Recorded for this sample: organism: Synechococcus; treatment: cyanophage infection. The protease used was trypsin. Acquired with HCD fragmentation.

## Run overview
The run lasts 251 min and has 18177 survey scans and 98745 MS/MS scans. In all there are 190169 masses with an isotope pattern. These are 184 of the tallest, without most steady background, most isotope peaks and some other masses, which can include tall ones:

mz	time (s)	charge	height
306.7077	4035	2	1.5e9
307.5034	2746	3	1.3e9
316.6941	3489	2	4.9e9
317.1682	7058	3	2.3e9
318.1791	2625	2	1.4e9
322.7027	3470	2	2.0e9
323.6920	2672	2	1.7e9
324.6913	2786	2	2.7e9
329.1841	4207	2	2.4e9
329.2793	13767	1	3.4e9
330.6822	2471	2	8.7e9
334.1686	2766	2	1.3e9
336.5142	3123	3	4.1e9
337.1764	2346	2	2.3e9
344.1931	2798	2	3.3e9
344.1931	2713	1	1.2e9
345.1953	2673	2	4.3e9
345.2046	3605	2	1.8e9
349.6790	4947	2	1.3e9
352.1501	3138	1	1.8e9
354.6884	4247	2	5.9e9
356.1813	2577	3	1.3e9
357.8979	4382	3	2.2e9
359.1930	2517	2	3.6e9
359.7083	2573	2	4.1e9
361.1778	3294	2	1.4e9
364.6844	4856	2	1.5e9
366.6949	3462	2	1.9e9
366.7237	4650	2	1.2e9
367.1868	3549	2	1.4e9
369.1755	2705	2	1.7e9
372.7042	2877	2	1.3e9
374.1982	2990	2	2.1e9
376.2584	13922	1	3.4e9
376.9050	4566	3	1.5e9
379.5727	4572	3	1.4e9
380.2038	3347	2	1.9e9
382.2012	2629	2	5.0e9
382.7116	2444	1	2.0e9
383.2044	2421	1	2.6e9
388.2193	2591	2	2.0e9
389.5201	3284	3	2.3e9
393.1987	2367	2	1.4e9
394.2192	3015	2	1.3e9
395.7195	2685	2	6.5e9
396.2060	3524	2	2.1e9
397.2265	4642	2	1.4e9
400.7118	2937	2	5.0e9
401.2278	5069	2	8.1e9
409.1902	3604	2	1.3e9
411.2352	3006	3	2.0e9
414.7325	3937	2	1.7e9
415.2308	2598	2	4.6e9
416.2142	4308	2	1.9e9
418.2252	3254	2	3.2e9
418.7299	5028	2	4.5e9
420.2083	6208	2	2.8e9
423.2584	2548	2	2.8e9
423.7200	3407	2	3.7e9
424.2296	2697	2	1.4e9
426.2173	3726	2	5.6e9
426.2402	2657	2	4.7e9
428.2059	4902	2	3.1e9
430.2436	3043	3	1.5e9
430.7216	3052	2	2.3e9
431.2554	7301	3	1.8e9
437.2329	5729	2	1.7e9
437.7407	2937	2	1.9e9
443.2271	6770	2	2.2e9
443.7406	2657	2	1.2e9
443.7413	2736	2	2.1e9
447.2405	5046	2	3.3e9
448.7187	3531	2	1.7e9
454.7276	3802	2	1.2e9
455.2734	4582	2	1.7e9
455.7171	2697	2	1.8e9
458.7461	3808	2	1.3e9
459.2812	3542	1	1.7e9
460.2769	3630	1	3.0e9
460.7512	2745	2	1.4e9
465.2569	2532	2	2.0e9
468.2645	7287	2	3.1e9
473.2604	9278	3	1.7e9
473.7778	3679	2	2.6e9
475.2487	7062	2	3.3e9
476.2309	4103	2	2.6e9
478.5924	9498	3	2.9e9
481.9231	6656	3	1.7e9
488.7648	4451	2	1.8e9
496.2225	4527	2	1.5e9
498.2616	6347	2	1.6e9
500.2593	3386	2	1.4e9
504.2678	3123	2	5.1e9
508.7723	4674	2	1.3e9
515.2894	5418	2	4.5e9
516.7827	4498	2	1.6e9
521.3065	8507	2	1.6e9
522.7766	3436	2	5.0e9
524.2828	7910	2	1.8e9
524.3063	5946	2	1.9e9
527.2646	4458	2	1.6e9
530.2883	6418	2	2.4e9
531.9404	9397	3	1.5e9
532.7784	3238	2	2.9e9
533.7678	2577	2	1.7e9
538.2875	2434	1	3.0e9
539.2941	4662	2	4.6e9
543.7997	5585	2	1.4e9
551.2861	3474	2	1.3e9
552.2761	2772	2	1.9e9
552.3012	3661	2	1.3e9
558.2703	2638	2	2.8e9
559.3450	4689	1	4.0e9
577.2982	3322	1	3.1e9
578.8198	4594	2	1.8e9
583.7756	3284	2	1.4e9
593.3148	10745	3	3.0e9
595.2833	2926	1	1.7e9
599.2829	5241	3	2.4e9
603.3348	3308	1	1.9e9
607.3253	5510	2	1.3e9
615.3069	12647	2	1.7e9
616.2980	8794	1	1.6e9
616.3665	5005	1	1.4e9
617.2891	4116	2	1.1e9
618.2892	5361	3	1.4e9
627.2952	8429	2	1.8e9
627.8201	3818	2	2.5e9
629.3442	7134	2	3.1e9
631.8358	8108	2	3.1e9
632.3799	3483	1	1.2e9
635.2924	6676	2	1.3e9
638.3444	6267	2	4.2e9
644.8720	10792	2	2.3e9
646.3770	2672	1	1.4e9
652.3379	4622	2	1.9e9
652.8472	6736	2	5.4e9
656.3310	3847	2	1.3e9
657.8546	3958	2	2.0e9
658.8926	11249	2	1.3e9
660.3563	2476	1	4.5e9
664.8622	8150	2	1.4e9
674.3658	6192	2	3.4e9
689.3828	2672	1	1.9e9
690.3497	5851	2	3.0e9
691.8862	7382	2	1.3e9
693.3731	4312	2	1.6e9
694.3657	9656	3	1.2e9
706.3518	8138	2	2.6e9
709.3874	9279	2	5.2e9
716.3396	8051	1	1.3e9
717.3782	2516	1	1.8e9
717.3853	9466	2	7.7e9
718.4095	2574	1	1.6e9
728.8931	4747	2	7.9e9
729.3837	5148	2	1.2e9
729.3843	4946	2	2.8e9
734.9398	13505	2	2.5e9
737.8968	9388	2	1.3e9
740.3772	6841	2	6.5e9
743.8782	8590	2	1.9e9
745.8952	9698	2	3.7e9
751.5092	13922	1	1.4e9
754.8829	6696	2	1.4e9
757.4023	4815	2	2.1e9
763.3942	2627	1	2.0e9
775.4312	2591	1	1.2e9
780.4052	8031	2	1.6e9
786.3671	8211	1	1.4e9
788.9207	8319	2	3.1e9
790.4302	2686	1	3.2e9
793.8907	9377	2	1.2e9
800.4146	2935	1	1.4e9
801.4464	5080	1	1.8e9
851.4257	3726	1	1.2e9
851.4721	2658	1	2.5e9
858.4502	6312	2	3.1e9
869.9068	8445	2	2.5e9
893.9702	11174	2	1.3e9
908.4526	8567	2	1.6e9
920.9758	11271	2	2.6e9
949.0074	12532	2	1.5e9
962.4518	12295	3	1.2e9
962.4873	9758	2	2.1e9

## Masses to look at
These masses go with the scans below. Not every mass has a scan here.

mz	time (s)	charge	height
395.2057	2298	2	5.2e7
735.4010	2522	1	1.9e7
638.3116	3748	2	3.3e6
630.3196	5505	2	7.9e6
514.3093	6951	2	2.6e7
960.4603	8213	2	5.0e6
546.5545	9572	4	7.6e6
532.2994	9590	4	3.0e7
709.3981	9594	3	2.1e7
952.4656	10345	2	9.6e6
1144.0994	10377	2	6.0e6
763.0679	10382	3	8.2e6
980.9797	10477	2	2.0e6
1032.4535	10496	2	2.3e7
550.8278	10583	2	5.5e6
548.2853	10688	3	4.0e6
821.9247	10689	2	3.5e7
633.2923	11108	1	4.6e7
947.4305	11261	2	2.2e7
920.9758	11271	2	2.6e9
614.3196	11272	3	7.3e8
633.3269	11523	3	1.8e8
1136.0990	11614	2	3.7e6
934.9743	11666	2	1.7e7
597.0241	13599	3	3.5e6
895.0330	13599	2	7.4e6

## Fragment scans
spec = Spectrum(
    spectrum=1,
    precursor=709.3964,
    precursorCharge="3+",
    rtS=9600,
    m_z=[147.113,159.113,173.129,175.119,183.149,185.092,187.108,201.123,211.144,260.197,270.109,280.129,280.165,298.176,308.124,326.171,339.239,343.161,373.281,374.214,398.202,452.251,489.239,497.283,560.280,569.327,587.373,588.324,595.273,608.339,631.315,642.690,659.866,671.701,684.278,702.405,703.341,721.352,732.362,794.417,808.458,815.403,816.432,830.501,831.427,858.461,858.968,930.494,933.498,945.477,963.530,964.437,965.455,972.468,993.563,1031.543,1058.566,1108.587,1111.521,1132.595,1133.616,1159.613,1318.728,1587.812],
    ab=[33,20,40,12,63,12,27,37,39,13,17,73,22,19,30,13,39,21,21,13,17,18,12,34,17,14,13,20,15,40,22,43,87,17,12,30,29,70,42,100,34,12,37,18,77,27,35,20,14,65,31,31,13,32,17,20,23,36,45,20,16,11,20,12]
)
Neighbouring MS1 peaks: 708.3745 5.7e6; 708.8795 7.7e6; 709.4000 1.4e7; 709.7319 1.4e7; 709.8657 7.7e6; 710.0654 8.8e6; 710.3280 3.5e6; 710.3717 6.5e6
Hits:
1. LSPIKPGDPIDYKDVDLLK (secure)
Peak assignments: y1 147.113, y2 260.197, y3 373.281, y5 587.373, y6 702.405, y7 830.501, y8 993.563, y8++ 497.283, y9 1108.587, y11 1318.728, y11++ 659.866, y14 1587.812, y14++ 794.417, y15++ 858.461, y17++ 963.530, y17+++ 642.690, y18+++ 671.701, b2 201.123, b3 298.176, b8 808.458, b11 1133.616, b3-H2O 280.165, a2 173.129, int PGD 270.109, int DPI 326.171, int PIK 339.239, int KPGD 398.202, int PGDPID 595.273, int PIKPGD 608.339, y15++ isotope 858.968
Probably mixed in: SVVTTVVTAADAAGR [z=2] - y1 175.119, b2 187.108, y4 374.214, y5 489.239, y6 560.280, y7 631.315, y8 732.362, y9 831.427, y10 930.494, y11 1031.543, y12 1132.595

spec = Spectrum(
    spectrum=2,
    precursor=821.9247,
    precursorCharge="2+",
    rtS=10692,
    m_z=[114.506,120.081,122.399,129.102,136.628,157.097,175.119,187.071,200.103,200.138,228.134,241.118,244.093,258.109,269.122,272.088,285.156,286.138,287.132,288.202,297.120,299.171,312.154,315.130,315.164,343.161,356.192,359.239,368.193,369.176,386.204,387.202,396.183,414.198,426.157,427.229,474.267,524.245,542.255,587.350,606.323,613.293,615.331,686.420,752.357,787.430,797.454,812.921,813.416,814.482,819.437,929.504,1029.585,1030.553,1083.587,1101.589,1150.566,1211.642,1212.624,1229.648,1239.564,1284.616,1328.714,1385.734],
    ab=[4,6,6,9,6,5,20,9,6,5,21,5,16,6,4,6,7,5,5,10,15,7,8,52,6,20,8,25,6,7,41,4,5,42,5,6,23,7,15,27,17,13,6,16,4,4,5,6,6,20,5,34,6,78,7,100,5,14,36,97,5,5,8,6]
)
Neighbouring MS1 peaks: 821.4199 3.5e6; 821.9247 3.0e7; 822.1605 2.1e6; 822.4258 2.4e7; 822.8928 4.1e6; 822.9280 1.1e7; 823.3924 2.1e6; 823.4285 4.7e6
Hits:
1. ADAGVQATDQVLDALR (secure)
Peak assignments: y1 175.119, y2 288.202, y3 359.239, y4 474.267, y5 587.350, y6 686.420, y7 814.482, y8 929.504, y9 1030.553, y10 1101.589, y11 1229.648, y11++ 615.331, y12 1328.714, y13 1385.734, b2 187.071, b3 258.109, b4 315.130, b5 414.198, b6 542.255, b7 613.293, b13 1284.616, y7-NH3 797.454, y10-H2O 1083.587, y11-H2O 1211.642, y11-NH3 1212.624, y11-H2O++ 606.323, b4-H2O 297.120, b5-H2O 396.183, b6-H2O 524.245, a4 287.132, a5 386.204, prec-H2O++ 812.921, prec-NH3++ 813.416, int GV-CO 129.102, int GV 157.097, int QA 200.103, int VQ-CO 200.138, int VQ 228.134, int DQ 244.093, int GVQ 285.156, int VQA 299.171, int DQV 343.161, int AGVQ 356.192

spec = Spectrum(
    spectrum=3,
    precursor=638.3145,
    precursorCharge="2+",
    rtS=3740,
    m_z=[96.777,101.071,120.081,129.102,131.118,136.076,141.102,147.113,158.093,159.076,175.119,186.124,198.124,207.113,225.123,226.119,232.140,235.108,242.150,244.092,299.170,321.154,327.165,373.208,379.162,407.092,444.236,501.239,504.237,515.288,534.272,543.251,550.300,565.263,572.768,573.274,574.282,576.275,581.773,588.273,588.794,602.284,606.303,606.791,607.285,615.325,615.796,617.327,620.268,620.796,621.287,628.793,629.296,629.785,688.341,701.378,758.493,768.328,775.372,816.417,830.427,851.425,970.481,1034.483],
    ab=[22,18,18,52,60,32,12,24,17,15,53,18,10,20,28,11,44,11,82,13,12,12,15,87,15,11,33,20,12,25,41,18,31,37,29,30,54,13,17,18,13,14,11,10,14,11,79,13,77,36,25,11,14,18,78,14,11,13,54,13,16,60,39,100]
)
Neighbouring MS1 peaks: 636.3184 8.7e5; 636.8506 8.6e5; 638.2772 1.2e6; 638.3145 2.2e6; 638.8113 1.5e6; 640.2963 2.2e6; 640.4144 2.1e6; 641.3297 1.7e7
Hits:
1. LQGM(+15.99)ESVAAPEK (secure)
Peak assignments: y1 147.113, y3 373.208, y5 515.288, y7 701.378, y8 830.427, y10 1034.483, y11++ 581.773, b2 242.150, b3 299.170, y1-H2O 129.102, y10-CH4SO 970.481, y11-H2O++ 572.768, b2-NH3 225.123, imm. Q 101.071, y11-H2O++ isotope 573.274

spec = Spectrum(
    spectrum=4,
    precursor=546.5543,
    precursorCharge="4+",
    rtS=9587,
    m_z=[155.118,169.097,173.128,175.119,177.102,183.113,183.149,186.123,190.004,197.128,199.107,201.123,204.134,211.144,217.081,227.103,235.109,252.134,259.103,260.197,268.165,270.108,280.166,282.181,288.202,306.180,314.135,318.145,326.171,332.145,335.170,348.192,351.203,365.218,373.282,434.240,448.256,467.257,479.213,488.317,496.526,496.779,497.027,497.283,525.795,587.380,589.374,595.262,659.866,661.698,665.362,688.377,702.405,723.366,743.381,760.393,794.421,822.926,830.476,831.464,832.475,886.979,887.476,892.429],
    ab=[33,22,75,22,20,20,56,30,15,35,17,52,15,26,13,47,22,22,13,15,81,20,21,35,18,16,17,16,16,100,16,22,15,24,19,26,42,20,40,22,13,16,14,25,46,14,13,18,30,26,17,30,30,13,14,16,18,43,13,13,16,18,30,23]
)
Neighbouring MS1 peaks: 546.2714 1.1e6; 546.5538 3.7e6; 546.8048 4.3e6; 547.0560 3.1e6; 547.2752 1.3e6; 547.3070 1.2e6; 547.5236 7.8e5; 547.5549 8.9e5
Hits:
1. LSPIKPGDPIDYK(+57.02)DVDLLK (outside chance)
2. LSPIKPGD(+57.02)PIDYKDVDLLK (outside chance)
3. LSPIKPGDPID(+57.02)YKDVDLLK (outside chance)
4. LSPIK(+57.02)PGDPIDYKDVDLLK (outside chance)
Too few site-determining ions to place the modification firmly.
Peak assignments for the first candidate: y2 260.197, y3 373.282, y5 587.380, y6 702.405, y8++ 525.795, y11++ 688.377, y14++ 822.926, y15++ 886.979, y17+++ 661.698, y17++++ 496.526, b2 201.123, b2-H2O 183.113, b3-H2O 280.166, a2 173.128, int PGD 270.108, int DPI 326.171, y17++++ isotope 496.779, y17++++ 2nd isotope 497.027, y15++ isotope 887.476

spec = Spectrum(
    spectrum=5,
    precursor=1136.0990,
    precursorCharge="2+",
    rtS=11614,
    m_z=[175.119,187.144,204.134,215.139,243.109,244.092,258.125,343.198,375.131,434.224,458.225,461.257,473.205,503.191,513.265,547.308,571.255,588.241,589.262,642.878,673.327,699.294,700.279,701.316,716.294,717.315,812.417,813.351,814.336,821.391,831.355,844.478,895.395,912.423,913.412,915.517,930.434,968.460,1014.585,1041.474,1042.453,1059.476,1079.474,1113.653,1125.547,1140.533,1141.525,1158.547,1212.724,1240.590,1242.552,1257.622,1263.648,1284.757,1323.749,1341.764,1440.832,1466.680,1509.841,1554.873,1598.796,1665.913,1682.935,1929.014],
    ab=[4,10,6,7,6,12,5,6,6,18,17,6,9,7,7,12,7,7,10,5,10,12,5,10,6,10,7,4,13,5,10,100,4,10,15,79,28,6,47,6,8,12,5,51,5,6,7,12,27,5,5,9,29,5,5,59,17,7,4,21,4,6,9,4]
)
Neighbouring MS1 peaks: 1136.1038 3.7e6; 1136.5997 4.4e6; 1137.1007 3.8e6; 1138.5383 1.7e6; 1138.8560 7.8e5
Hits:
1. TIQDMQNVEVVVAPSLLTEGK (secure)
Peak assignments: y2 204.134, y4 434.224, y5 547.308, y8 844.478, y9 915.517, y10 1014.585, y11 1113.653, y12 1212.724, y13 1341.764, y14 1440.832, y15 1554.873, y16 1682.935, y18 1929.014, b2 215.139, b3 343.198, b4 458.225, b5 589.262, b8 930.434, b9 1059.476, b10 1158.547, b11 1257.622, y13-H2O 1323.749, y16-NH3 1665.913, b5-H2O 571.255, b7-H2O 813.351, b7-NH3 814.336, b8-H2O 912.423, b8-NH3 913.412, b9-H2O 1041.474, b9-NH3 1042.453, b10-H2O 1140.533, b10-NH3 1141.525, b11-NH3 1240.590, a2 187.144, int QN 243.109, int QD 244.092, int QDM 375.131, int QDMQ 503.191

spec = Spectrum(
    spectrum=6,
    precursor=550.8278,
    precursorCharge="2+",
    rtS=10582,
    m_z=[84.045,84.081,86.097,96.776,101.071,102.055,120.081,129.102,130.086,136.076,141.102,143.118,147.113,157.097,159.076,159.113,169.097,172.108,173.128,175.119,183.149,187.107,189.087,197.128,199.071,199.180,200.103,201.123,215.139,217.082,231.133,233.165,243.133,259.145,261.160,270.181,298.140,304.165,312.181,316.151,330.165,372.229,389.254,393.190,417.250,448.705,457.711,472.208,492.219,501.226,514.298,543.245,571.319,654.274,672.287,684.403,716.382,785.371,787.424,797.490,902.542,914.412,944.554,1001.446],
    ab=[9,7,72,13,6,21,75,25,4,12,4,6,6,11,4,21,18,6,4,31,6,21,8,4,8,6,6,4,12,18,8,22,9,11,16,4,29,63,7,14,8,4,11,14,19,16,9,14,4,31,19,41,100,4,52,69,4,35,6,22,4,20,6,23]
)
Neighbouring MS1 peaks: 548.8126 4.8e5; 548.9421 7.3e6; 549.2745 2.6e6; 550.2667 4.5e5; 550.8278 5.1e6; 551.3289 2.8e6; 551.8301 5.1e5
Hits:
1. GVFLIGPLER (secure)
Peak assignments: y1 175.119, y4 514.298, y5 571.319, y8 944.554, b2 157.097, b3 304.165, b4 417.250, b7 684.403, b8 797.490, a2 129.102, a4 389.254, int LE-CO 215.139, int FL-CO 233.165, int LE 243.133, int FL 261.160, imm. E-H2O 84.045, imm. L/I 86.097, imm. E 102.055, imm. F 120.081

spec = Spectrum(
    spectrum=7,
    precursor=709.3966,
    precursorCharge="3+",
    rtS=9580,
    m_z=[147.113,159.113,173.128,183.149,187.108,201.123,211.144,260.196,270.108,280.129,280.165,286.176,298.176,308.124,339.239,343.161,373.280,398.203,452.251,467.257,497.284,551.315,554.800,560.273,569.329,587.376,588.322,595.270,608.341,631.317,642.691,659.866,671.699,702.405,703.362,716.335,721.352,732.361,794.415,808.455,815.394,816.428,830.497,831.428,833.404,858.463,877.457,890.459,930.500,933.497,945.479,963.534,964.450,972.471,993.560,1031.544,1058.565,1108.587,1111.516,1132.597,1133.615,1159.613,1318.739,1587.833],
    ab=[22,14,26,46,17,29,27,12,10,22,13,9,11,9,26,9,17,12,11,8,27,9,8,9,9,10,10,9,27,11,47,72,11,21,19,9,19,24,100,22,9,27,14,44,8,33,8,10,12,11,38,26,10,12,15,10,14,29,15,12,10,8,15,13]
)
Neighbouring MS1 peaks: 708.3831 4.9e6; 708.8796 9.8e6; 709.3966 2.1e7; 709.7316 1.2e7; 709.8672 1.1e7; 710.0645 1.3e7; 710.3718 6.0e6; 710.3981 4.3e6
The same precursor as scan 1 and at about the same time. The peaks in common include scan 1's y9, y11++, y14, y14++, y15++, y17++, y17+++ and y18+++.
Hits:
1. LSPIKPGDPIDYKDVDLLK (secure)
Peak assignments: y1 147.113, y2 260.196, y3 373.280, y5 587.376, y6 702.405, y7 830.497, y8 993.560, y8++ 497.284, y9 1108.587, y9++ 554.800, y11++ 659.866, y14 1587.833, y14++ 794.415, y15++ 858.463, y17++ 963.534, y17+++ 642.691, y18+++ 671.699, b2 201.123, b3 298.176, b8 808.455, b11 1133.615, b16++ 877.457, b3-H2O 280.165, a2 173.128, int PI-CO 183.149, int PI 211.144, int PGD 270.108, int PIK 339.239, int KPGD 398.203, int PGDPID 595.270, int PIKPGD 608.341
Probably mixed in: TGTTIEIDGAVWR [z=2] - y5 588.322, y8 945.479, y9 1058.565, y10 1159.613

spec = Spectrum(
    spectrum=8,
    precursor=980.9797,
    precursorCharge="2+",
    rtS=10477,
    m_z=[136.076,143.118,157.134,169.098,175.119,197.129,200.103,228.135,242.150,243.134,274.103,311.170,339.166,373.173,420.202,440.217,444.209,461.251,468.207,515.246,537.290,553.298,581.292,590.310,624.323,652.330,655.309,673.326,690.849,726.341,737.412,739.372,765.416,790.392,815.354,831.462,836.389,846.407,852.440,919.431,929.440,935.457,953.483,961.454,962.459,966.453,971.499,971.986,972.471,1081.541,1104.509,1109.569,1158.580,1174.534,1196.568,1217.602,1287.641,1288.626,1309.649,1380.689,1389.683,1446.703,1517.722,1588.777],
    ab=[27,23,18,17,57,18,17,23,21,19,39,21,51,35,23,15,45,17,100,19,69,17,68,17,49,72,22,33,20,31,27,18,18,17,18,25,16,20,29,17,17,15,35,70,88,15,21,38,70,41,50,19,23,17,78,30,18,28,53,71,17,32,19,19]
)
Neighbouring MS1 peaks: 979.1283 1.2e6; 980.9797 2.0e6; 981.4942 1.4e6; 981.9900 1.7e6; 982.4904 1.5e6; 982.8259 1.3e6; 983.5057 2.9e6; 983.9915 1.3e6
Hits:
1. (+57.02)-SEVAAGTALGQEAEAVMNR (outside chance)
Peak assignments: y1 175.119, y3 420.202, y5 590.310, y7 790.392, y8 919.431, y10 1104.509, y11 1217.602, y12 1288.626, y13 1389.683, y14 1446.703, y15 1517.722, y16 1588.777, b2 274.103, b3 373.173, b4 444.209, b5 515.246, b7-H2O 655.309, b8-H2O 726.341, prec-NH3++ 972.471, int AAG 200.103, int VAA 242.150

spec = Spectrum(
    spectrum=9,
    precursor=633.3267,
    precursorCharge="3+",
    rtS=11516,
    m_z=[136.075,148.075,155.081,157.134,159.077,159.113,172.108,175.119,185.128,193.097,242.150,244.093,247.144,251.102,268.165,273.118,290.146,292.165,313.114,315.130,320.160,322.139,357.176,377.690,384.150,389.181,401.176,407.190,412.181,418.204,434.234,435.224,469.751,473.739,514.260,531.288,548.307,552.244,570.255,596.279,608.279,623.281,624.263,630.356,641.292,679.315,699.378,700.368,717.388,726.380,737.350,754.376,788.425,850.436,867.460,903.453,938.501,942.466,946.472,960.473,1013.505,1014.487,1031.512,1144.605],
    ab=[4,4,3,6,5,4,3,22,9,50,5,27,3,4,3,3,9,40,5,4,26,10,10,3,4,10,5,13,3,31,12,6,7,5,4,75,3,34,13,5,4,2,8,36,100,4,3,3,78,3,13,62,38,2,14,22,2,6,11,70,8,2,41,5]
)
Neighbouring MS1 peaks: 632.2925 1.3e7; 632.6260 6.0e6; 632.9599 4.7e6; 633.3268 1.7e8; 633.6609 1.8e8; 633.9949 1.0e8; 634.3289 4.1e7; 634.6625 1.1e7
Hits:
1. (+57.02)-YVSYALLAGDASVLQDR (uncertain)
Peak assignments: y1 175.119, y2 290.146, y3 418.204, y4 531.288, y5 630.356, y6 717.388, y7 788.425, y8 903.453, y9 960.473, y10 1031.512, b2 320.160, b3 407.190, b4 570.255, b5 641.292, b6 754.376, b7 867.460, b8 938.501, y2-NH3 273.118, y3-NH3 401.176, y4-NH3 514.260, y6-H2O 699.378, y6-NH3 700.368, y9-H2O 942.466, y10-H2O 1013.505, y10-NH3 1014.487, b3-H2O 389.181, b4-H2O 552.244, b5-H2O 623.281, a1 193.097, a2 292.165, a6 726.380, int AL-CO 157.134, int AS 159.077, int AL 185.128, int LQ 242.150, int QD 244.093, int SY 251.102, int AGDA 315.130, int SYA 322.139, int LQD 357.176, int SYAL 435.224, imm. Y 136.075

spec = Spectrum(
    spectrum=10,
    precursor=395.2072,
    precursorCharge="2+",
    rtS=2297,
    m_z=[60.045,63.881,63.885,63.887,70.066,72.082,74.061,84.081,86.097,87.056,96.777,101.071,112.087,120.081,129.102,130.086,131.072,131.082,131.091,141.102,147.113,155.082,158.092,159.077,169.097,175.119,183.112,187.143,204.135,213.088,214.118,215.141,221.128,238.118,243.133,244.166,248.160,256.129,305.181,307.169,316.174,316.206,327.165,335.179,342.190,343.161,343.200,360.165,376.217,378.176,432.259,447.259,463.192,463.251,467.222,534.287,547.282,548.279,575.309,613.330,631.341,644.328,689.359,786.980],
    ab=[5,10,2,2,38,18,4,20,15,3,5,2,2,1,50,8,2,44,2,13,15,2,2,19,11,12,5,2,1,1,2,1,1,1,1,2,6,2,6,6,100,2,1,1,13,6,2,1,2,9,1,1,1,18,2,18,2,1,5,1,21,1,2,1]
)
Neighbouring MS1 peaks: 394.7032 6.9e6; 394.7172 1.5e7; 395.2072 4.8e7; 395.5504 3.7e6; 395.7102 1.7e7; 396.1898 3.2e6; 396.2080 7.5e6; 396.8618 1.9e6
Hits:
1. SAPASAGTK (secure)
Peak assignments: y1 147.113, y2 248.160, y3 305.181, y4 376.217, y5 463.251, y6 534.287, y7 631.341, y7++ 316.174, b2 159.077, b3 256.129, b4 327.165, y1-H2O 129.102, y1-NH3 130.086, y7-H2O 613.330, y7-H2O++ 307.169, b3-H2O 238.118, b6-H2O 467.222, a1 60.045, a2 131.082, int AP-CO 141.102, int AP 169.097, imm. P 70.066, imm. T 74.061, imm. K-NH3 84.081, y1-NH3 isotope 131.091

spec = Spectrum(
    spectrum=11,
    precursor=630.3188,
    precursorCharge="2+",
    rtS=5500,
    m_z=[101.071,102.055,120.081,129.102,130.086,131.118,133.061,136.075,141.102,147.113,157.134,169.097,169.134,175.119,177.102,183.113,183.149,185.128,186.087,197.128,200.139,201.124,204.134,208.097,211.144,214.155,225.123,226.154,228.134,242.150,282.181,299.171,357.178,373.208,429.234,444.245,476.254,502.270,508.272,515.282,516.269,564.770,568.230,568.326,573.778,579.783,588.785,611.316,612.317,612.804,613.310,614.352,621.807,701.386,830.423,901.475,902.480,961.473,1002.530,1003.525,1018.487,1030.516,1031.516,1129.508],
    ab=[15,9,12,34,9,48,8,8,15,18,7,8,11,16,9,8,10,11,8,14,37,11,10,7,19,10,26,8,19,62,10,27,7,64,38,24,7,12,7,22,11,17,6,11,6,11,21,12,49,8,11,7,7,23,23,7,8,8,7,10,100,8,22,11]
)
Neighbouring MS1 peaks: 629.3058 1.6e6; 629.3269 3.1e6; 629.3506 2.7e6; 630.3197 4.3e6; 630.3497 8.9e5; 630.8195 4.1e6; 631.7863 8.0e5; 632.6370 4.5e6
Against scan 3, the neutral mass is about 15.99 Da lighter. Recurring here: scan 3's b2, b3, y1, y3, y5, y7 and y8. Shifted by that mass, divided by the ion's charge: that scan's y10 to 1018.487, y11++ to 573.778.
Hits:
1. LQGMESVAAPEK (secure)
Peak assignments: y1 147.113, y3 373.208, y4 444.245, y5 515.282, y6 614.352, y7 701.386, y8 830.423, y9 961.473, y10 1018.487, y11++ 573.778, b2 242.150, b3 299.171, y1-H2O 129.102, y1-NH3 130.086, y11-H2O++ 564.770, b2-NH3 225.123, a2 214.155, prec-NH3++ 621.807, int AP-CO 141.102, int AP 169.097, int QG 186.087, imm. Q 101.071, imm. E 102.055

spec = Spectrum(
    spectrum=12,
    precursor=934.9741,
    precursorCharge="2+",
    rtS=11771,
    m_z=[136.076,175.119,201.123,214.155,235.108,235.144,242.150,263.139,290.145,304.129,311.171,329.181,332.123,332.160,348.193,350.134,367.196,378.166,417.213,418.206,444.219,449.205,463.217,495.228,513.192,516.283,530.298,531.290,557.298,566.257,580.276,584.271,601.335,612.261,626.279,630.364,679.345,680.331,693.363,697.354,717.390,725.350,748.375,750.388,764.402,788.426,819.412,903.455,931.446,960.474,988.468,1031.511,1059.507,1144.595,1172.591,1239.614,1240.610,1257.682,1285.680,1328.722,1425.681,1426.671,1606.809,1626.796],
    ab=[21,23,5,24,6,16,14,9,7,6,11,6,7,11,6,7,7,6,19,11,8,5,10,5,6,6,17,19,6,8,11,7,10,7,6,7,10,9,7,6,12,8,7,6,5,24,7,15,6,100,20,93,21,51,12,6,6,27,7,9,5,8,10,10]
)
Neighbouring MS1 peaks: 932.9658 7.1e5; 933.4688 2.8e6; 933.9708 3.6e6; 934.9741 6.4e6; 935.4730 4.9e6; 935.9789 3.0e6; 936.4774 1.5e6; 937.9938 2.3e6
Hits:
1. YVS(+27.99)YALLAGDASVLQDR (uncertain)
Peak assignments: y1 175.119, y2 290.145, y3 418.206, y4 531.290, y6 717.390, y7 788.426, y8 903.455, y9 960.474, y10 1031.511, y11 1144.595, y12 1257.682, y13 1328.722, y15 1606.809, b2 263.139, b3 378.166, b5 612.261, b6 725.350, a2 235.144, a5 584.271, a6 697.354, int LQ-CO 214.155, int YA 235.108, int LQ 242.150, int S(+27.99)YA-H2O 332.123, int YAL 348.193, int S(+27.99)YA 350.134, int VS(+27.99)YA 449.205, int S(+27.99)YAL 463.217, imm. Y 136.076

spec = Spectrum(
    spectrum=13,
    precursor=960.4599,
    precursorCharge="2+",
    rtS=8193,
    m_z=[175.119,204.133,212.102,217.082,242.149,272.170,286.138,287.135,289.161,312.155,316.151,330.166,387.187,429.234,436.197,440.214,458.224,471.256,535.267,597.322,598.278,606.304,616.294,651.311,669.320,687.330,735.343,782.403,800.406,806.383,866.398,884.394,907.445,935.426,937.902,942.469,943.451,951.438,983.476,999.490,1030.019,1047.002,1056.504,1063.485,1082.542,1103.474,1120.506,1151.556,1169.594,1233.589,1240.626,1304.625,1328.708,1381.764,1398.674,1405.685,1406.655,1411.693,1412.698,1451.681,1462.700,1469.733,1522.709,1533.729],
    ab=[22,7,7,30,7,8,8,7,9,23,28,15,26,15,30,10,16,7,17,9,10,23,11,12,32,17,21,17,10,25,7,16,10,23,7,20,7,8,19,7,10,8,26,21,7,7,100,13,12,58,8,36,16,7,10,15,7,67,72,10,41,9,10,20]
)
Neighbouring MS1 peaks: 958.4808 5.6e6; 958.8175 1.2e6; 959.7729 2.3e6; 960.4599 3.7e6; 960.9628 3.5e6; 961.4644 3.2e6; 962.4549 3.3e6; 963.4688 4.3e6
Hits:
1. SEVAAGTALGQEAEAVM(+15.99)NR (secure)
Peak assignments: y1 175.119, y2 289.161, y3 436.197, y4 535.267, y5 606.304, y6 735.343, y7 806.383, y8 935.426, y9 1063.485, y10 1120.506, y11 1233.589, y12 1304.625, y13 1405.685, y14 1462.700, y15 1533.729, b2 217.082, b3 316.151, b4 387.187, b5 458.224, b7 616.294, b8 687.330, y9-CH4SO 999.490, y10-CH4SO 1056.504, y10-NH3 1103.474, y11-CH4SO 1169.594, y12-CH4SO 1240.626, y15-CH4SO 1469.733, b5-H2O 440.214, b7-H2O 598.278, b8-H2O 669.320, b9-H2O 782.403, int VAA 242.149

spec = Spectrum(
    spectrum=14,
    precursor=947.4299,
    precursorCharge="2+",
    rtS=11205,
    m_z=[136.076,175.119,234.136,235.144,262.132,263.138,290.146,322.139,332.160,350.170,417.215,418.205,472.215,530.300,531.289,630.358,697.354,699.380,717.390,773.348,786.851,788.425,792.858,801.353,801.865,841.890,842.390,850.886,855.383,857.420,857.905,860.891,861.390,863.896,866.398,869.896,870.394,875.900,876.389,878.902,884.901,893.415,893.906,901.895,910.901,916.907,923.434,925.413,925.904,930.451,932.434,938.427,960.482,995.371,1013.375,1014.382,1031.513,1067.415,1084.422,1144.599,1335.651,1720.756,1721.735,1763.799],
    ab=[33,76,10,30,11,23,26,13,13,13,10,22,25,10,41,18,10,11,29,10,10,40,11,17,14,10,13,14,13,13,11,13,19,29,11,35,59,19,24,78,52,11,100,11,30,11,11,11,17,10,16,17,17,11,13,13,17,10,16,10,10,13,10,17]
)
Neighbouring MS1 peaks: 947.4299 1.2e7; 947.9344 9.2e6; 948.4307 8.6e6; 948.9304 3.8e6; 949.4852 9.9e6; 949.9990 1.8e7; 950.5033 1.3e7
Hits:
1. YVSYALLAGDASVLQDR with an iron(III) ion in place of three protons (+52.911 Da) (unlocalised) (probable)
Peak assignments: y1 175.119, y2 290.146, y3 418.205, y4 531.289, y5 630.358, y6 717.390, y7 788.425, y10 1084.422, b2 263.138, b3 350.170, b6 697.354, y6-H2O 699.380, y9-H2O 995.371, b3-H2O 332.160, a2 235.144, prec-H2O++ 938.427, int SYA 322.139, imm. Y 136.076

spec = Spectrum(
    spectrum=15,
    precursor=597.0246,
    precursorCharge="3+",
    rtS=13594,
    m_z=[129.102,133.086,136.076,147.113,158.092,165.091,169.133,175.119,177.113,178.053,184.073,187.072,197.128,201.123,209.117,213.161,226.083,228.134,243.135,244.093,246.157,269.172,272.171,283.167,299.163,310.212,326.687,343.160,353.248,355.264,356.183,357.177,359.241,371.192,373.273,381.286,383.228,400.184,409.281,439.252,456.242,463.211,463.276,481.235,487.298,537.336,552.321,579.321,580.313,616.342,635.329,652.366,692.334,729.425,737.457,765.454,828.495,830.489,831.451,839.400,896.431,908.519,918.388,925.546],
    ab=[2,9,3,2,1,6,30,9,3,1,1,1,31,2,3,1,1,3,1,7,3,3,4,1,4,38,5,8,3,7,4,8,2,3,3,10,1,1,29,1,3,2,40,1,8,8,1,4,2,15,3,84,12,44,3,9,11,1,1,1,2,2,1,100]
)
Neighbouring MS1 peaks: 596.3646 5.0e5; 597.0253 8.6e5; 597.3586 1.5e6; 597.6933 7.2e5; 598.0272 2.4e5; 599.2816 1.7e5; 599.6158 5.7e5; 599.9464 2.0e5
Hits:
1. (+26.02)-IGLVQDLVPVLEQIAR (probable)
Peak assignments: y1 175.119, y2 246.157, y3 359.241, y4 487.298, y5 616.342, y6 729.425, y7 828.495, y8 925.546, y8++ 463.276, b2 197.128, b3 310.212, b4 409.281, b5 537.336, b6 652.366, b7 765.454, y1-NH3 158.092, y8-NH3 908.519, a2 169.133, a4 381.286, a7 737.457, int LV 213.161, int VQ 228.134, int LE 243.135, int QD 244.093, int VQD 343.160, int QDL 357.177, int LEQ 371.192, int PVLE 439.252, int LVQD 456.242

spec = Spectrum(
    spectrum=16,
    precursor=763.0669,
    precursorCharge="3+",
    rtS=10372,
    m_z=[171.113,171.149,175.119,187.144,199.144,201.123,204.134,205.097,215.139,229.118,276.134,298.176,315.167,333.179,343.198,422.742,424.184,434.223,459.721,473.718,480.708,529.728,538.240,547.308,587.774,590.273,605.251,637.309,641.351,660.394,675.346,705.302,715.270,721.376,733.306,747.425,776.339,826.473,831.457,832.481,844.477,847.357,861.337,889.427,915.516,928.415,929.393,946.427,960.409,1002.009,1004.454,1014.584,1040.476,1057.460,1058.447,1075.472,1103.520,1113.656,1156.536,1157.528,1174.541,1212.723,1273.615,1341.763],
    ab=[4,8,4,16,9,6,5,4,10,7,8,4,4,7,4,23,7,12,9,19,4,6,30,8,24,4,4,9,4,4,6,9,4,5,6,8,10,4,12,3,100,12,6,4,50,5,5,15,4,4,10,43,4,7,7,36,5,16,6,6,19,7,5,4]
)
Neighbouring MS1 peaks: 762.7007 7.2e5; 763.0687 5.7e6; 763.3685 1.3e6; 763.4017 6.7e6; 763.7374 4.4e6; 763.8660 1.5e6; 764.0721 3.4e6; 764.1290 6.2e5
Relative to scan 5, the neutral mass is about 16.00 Da heavier. The peaks in common include scan 5's y4, y5, y8, y9, y10, y11, y12 and y13. Moved by the same mass: scan 5's b8 to 946.427, b9 to 1075.472, b10 to 1174.541, b11 to 1273.615.
Hits:
1. TIQDM(+15.99)QNVEVVVAPSLLTEGK (secure)
Peak assignments: y2 204.134, y3 333.179, y4 434.223, y5 547.308, y6 660.394, y7 747.425, y8 844.477, y8++ 422.742, y9 915.516, y10 1014.584, y11 1113.656, y12 1212.723, y13 1341.763, b2 215.139, b3 343.198, b7 847.357, b8 946.427, b9 1075.472, b10 1174.541, b11 1273.615, y3-H2O 315.167, y8-H2O 826.473, b8-H2O 928.415, b8-NH3 929.393, b9-H2O 1057.460, b9-NH3 1058.447, b10-H2O 1156.536, b10-NH3 1157.528, a2 187.144, int VA 171.113, int VV-CO 171.149, int VV 199.144, int SL 201.123, int VE 229.118, int PSL 298.176, int PSLLTE 641.351

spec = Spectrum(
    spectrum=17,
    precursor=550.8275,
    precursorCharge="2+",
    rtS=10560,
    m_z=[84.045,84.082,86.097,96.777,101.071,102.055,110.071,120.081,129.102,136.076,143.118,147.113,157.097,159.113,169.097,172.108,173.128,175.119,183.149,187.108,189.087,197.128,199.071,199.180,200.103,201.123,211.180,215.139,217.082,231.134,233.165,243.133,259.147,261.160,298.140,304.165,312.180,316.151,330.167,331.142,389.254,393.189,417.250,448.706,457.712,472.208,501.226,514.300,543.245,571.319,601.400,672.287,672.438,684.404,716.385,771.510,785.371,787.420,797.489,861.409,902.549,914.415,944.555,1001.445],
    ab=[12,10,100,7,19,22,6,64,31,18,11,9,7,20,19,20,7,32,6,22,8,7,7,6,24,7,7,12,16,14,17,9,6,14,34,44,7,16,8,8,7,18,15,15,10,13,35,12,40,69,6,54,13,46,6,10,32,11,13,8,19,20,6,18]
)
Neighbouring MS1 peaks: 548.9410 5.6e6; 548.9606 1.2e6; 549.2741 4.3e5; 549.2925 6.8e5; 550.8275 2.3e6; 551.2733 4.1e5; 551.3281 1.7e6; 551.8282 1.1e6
Same precursor as scan 6 and at about the same time. Shared peaks include that scan's b3, b4, b7, b8, y1, y4, y5 and y8.
Hits:
1. GVFLIGPLER (secure)
Peak assignments: y1 175.119, y4 514.300, y5 571.319, y8 944.555, b2 157.097, b3 304.165, b4 417.250, b7 684.404, b8 797.489, a2 129.102, a4 389.254, imm. E-H2O 84.045, imm. L/I 86.097, imm. E 102.055, imm. F 120.081

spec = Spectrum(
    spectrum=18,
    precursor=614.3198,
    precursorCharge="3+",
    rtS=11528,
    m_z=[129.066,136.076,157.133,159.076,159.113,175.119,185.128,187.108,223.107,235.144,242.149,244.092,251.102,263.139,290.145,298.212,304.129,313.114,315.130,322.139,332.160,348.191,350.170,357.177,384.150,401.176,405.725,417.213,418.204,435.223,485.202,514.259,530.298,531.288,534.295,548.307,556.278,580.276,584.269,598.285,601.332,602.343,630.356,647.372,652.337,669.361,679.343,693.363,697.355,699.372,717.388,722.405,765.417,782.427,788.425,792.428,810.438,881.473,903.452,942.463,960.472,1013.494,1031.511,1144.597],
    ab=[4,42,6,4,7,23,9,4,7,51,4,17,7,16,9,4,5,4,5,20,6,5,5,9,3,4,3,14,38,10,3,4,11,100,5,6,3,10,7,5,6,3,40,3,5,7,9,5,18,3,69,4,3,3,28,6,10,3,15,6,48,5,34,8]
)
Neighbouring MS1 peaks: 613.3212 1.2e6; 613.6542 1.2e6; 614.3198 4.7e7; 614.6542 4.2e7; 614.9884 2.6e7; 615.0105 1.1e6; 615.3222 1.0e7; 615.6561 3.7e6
Against scan 14, this peptide measures about 52.91 Da lighter. Recurring here: scan 14's b6, y1, y2, y3, y4, y5, y6 and y7. Moved by the same mass: that scan's y10 to 1031.511.
Hits:
1. YVSYALLAGDASVLQDR (secure)
Peak assignments: y1 175.119, y2 290.145, y3 418.204, y4 531.288, y5 630.356, y6 717.388, y7 788.425, y8 903.452, y9 960.472, y10 1031.511, y11 1144.597, b2 263.139, b3 350.170, b5 584.269, b6 697.355, b7 810.438, b8 881.473, y3-NH3 401.176, y4-NH3 514.259, y6-H2O 699.372, y9-H2O 942.463, y10-H2O 1013.494, b3-H2O 332.160, b6-H2O 679.343, b7-H2O 792.428, a2 235.144, a5 556.278, a6 669.361, int AG 129.066, int AL-CO 157.133, int AS 159.076, int VS-CO 159.113, int AL 185.128, int VS 187.108, int SY-CO 223.107, int LQ 242.149, int QD 244.092, int SY 251.102, int ALL 298.212, int SYA-H2O 304.129, int AGDA 315.130, int SYA 322.139, int YAL 348.191, int LQD 357.177, int SYAL 435.223, imm. Y 136.076

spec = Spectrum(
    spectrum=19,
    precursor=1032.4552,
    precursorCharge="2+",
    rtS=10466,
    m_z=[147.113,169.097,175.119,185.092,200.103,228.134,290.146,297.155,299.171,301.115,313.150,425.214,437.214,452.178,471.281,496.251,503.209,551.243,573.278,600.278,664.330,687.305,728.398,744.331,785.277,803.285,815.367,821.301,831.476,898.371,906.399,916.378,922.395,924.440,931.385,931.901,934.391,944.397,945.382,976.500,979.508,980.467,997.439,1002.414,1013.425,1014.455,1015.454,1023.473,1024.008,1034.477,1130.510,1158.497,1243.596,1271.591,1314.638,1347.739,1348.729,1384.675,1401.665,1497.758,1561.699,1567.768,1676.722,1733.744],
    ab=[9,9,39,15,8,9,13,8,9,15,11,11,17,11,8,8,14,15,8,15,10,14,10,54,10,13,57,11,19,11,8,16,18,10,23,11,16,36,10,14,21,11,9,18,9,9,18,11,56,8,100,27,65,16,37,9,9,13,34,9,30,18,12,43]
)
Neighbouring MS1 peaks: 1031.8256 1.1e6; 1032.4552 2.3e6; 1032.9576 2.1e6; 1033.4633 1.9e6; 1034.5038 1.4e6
Hits:
1. TTQGDC(+57.02)SALVSEAGSYFDR (secure)
Peak assignments: y1 175.119, y2 290.146, y3 437.214, y4 600.278, y5 687.305, y6 744.331, y7 815.367, y10 1130.510, y11 1243.596, y12 1314.638, y13 1401.665, y14 1561.699, y15 1676.722, y16 1733.744, b5 503.209, b8 821.301, b9 934.391, y9-H2O 1013.425, y17-H2O++ 922.395, b2-H2O 185.092, b3-H2O 313.150, b9-H2O 916.378, b10-H2O 1015.454, a9 906.399, int QGD 301.115

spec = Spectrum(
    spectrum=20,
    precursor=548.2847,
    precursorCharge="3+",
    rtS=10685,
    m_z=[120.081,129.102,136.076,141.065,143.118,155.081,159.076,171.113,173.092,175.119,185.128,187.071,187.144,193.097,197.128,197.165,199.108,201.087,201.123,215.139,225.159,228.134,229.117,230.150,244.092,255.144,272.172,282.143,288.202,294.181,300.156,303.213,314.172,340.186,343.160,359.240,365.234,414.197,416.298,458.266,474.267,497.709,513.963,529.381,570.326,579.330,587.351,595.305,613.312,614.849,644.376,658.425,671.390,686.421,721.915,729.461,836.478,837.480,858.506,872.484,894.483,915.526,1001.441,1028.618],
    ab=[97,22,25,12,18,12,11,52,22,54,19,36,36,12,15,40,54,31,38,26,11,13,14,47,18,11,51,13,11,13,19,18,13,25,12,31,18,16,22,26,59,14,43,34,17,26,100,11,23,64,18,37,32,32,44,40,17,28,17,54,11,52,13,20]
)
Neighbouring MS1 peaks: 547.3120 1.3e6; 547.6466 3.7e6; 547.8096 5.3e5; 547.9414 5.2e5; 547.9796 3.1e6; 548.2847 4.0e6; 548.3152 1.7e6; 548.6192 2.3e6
Same neutral mass as scan 2, at another charge and at about the same time. Recurring here: that scan's b2, b5, y1, y2, y3, y4, y5 and y6.
Hits:
1. ADAGVQATDQVLDALR (probable)
Peak assignments: y1 175.119, y2 288.202, y3 359.240, y4 474.267, y5 587.351, y5++ 294.181, y6 686.421, b2 187.071, b5 414.197, y5-NH3 570.326, a2 159.076, int AGV 228.134, int DAG 244.092, int LDA 300.156, int DQV 343.160

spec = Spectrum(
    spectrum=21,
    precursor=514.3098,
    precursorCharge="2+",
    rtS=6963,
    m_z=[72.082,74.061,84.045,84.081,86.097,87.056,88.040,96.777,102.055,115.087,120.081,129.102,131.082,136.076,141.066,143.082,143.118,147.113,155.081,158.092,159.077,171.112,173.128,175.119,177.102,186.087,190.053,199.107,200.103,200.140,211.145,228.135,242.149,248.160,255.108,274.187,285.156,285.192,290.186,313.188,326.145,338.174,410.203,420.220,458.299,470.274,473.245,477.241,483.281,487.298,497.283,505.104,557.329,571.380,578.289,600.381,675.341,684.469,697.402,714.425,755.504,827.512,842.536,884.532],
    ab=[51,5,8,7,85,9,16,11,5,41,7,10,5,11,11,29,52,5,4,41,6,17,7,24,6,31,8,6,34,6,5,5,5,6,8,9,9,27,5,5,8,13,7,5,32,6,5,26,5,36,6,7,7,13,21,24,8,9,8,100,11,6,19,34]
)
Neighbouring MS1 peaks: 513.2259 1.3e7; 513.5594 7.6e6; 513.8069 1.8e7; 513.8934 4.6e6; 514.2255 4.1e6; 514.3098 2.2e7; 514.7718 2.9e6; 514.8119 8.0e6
Hits:
1. NASAILPLTK (secure)
Peak assignments: y1 147.113, y2 248.160, y4 458.299, y5 571.380, y6 684.469, y7 755.504, y8 842.536, b2 186.087, y1-H2O 129.102, b3-H2O 255.108, b4-H2O 326.145, a1 87.056, a2 158.092, imm. T 74.061, imm. K-NH3 84.081, imm. L/I 86.097

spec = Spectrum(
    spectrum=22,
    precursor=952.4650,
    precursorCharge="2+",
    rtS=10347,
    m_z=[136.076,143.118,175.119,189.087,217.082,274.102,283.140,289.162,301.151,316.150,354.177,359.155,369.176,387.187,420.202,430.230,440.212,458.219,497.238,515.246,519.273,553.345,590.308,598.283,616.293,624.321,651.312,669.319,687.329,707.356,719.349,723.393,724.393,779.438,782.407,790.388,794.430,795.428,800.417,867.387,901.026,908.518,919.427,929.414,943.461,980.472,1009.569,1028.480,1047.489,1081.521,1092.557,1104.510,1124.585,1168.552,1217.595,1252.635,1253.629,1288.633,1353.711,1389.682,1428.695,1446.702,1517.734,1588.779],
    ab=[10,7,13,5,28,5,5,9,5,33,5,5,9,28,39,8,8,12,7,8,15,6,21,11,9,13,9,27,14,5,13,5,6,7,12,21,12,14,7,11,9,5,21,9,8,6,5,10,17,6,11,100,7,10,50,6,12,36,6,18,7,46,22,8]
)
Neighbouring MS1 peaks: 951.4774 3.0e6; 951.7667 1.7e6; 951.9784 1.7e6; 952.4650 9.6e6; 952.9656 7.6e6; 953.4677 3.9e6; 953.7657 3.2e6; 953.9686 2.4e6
Compared with scan 13, this peptide measures about 15.99 Da lighter. The peaks in common include that scan's b2, b3, b4, b7, b8, y1 and y2. Shifted by that mass: that scan's y3 to 420.202, y4 to 519.273, y5 to 590.308, y6 to 719.349, y7 to 790.388.
Hits:
1. SEVAAGTALGQEAEAVMNR (secure)
Peak assignments: y1 175.119, y2 289.162, y3 420.202, y4 519.273, y5 590.308, y6 719.349, y7 790.388, y8 919.427, y9 1047.489, y10 1104.510, y11 1217.595, y12 1288.633, y13 1389.682, y14 1446.702, y15 1517.734, y16 1588.779, b2 217.082, b3 316.150, b4 387.187, b6 515.246, b7 616.293, b8 687.329, b9 800.417, y14-H2O 1428.695, b4-H2O 369.176, b5-H2O 440.212, b6-H2O 497.238, b7-H2O 598.283, b8-H2O 669.319, b9-H2O 782.407, b13-NH3 1168.552, a2 189.087, prec-H2O++ 943.461, int AAGT 301.151

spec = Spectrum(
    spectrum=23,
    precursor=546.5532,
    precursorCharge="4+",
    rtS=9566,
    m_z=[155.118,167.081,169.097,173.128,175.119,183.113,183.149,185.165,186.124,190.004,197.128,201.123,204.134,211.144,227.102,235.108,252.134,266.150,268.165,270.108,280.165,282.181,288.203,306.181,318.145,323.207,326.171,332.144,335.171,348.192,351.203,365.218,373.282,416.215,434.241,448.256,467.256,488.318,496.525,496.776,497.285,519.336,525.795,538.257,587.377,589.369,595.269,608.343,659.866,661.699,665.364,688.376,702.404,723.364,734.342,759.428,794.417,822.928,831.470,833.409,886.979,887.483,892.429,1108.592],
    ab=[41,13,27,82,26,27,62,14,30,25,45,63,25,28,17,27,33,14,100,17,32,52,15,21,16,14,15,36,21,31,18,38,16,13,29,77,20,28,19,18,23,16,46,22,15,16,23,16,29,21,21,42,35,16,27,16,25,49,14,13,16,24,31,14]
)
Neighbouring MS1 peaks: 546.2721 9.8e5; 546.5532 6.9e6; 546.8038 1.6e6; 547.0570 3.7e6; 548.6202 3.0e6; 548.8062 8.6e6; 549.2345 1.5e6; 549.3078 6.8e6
Hits:
1. LSPIKPGD(+57.02)PIDYKDVDLLK (outside chance)
2. LSPIK(+57.02)PGDPIDYKDVDLLK (outside chance)
Too few site-determining ions to place the modification firmly.
Peak assignments for the first candidate: y3 373.282, y5 587.377, y6 702.404, y8++ 497.285, y9 1108.592, y11++ 659.866, y14++ 822.928, y15++ 886.979, y17+++ 661.699, y17++++ 496.525, b2 201.123, b2-H2O 183.113, b3-H2O 280.165, a2 173.128, int PID 326.171, int PIKPGD(+57.02) 665.364, y17++++ isotope 496.776, y15++ isotope 887.483

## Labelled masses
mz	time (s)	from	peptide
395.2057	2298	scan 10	SAPASAGTK
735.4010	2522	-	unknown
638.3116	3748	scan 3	LQGM(+15.99)ESVAAPEK
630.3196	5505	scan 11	LQGMESVAAPEK
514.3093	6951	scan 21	NASAILPLTK
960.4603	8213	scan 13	SEVAAGTALGQEAEAVM(+15.99)NR
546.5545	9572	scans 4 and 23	LSPIKPGDPIDYK(+57.02)DVDLLK (only a guess)
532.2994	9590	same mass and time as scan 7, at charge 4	LSPIKPGDPIDYKDVDLLK
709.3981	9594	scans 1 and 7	LSPIKPGDPIDYKDVDLLK
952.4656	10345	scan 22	SEVAAGTALGQEAEAVMNR
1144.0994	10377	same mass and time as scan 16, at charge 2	TIQDM(+15.99)QNVEVVVAPSLLTEGK
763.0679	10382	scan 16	TIQDM(+15.99)QNVEVVVAPSLLTEGK
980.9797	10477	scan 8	(+57.02)-SEVAAGTALGQEAEAVMNR (only a guess)
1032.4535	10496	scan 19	TTQGDC(+57.02)SALVSEAGSYFDR
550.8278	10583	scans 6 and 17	GVFLIGPLER
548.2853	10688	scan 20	ADAGVQATDQVLDALR
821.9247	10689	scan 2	ADAGVQATDQVLDALR
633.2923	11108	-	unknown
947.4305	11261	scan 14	YVSYALLAGDASVLQDR, carrying an iron(III) ion in place of three protons (+52.911 Da) at an undetermined site
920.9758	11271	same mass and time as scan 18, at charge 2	YVSYALLAGDASVLQDR
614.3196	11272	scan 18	YVSYALLAGDASVLQDR
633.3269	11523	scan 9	(+57.02)-YVSYALLAGDASVLQDR (uncertain)
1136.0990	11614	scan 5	TIQDMQNVEVVVAPSLLTEGK
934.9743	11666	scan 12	YVS(+27.99)YALLAGDASVLQDR (uncertain)
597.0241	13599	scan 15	(+26.02)-IGLVQDLVPVLEQIAR
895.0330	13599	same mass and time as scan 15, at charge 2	(+26.02)-IGLVQDLVPVLEQIAR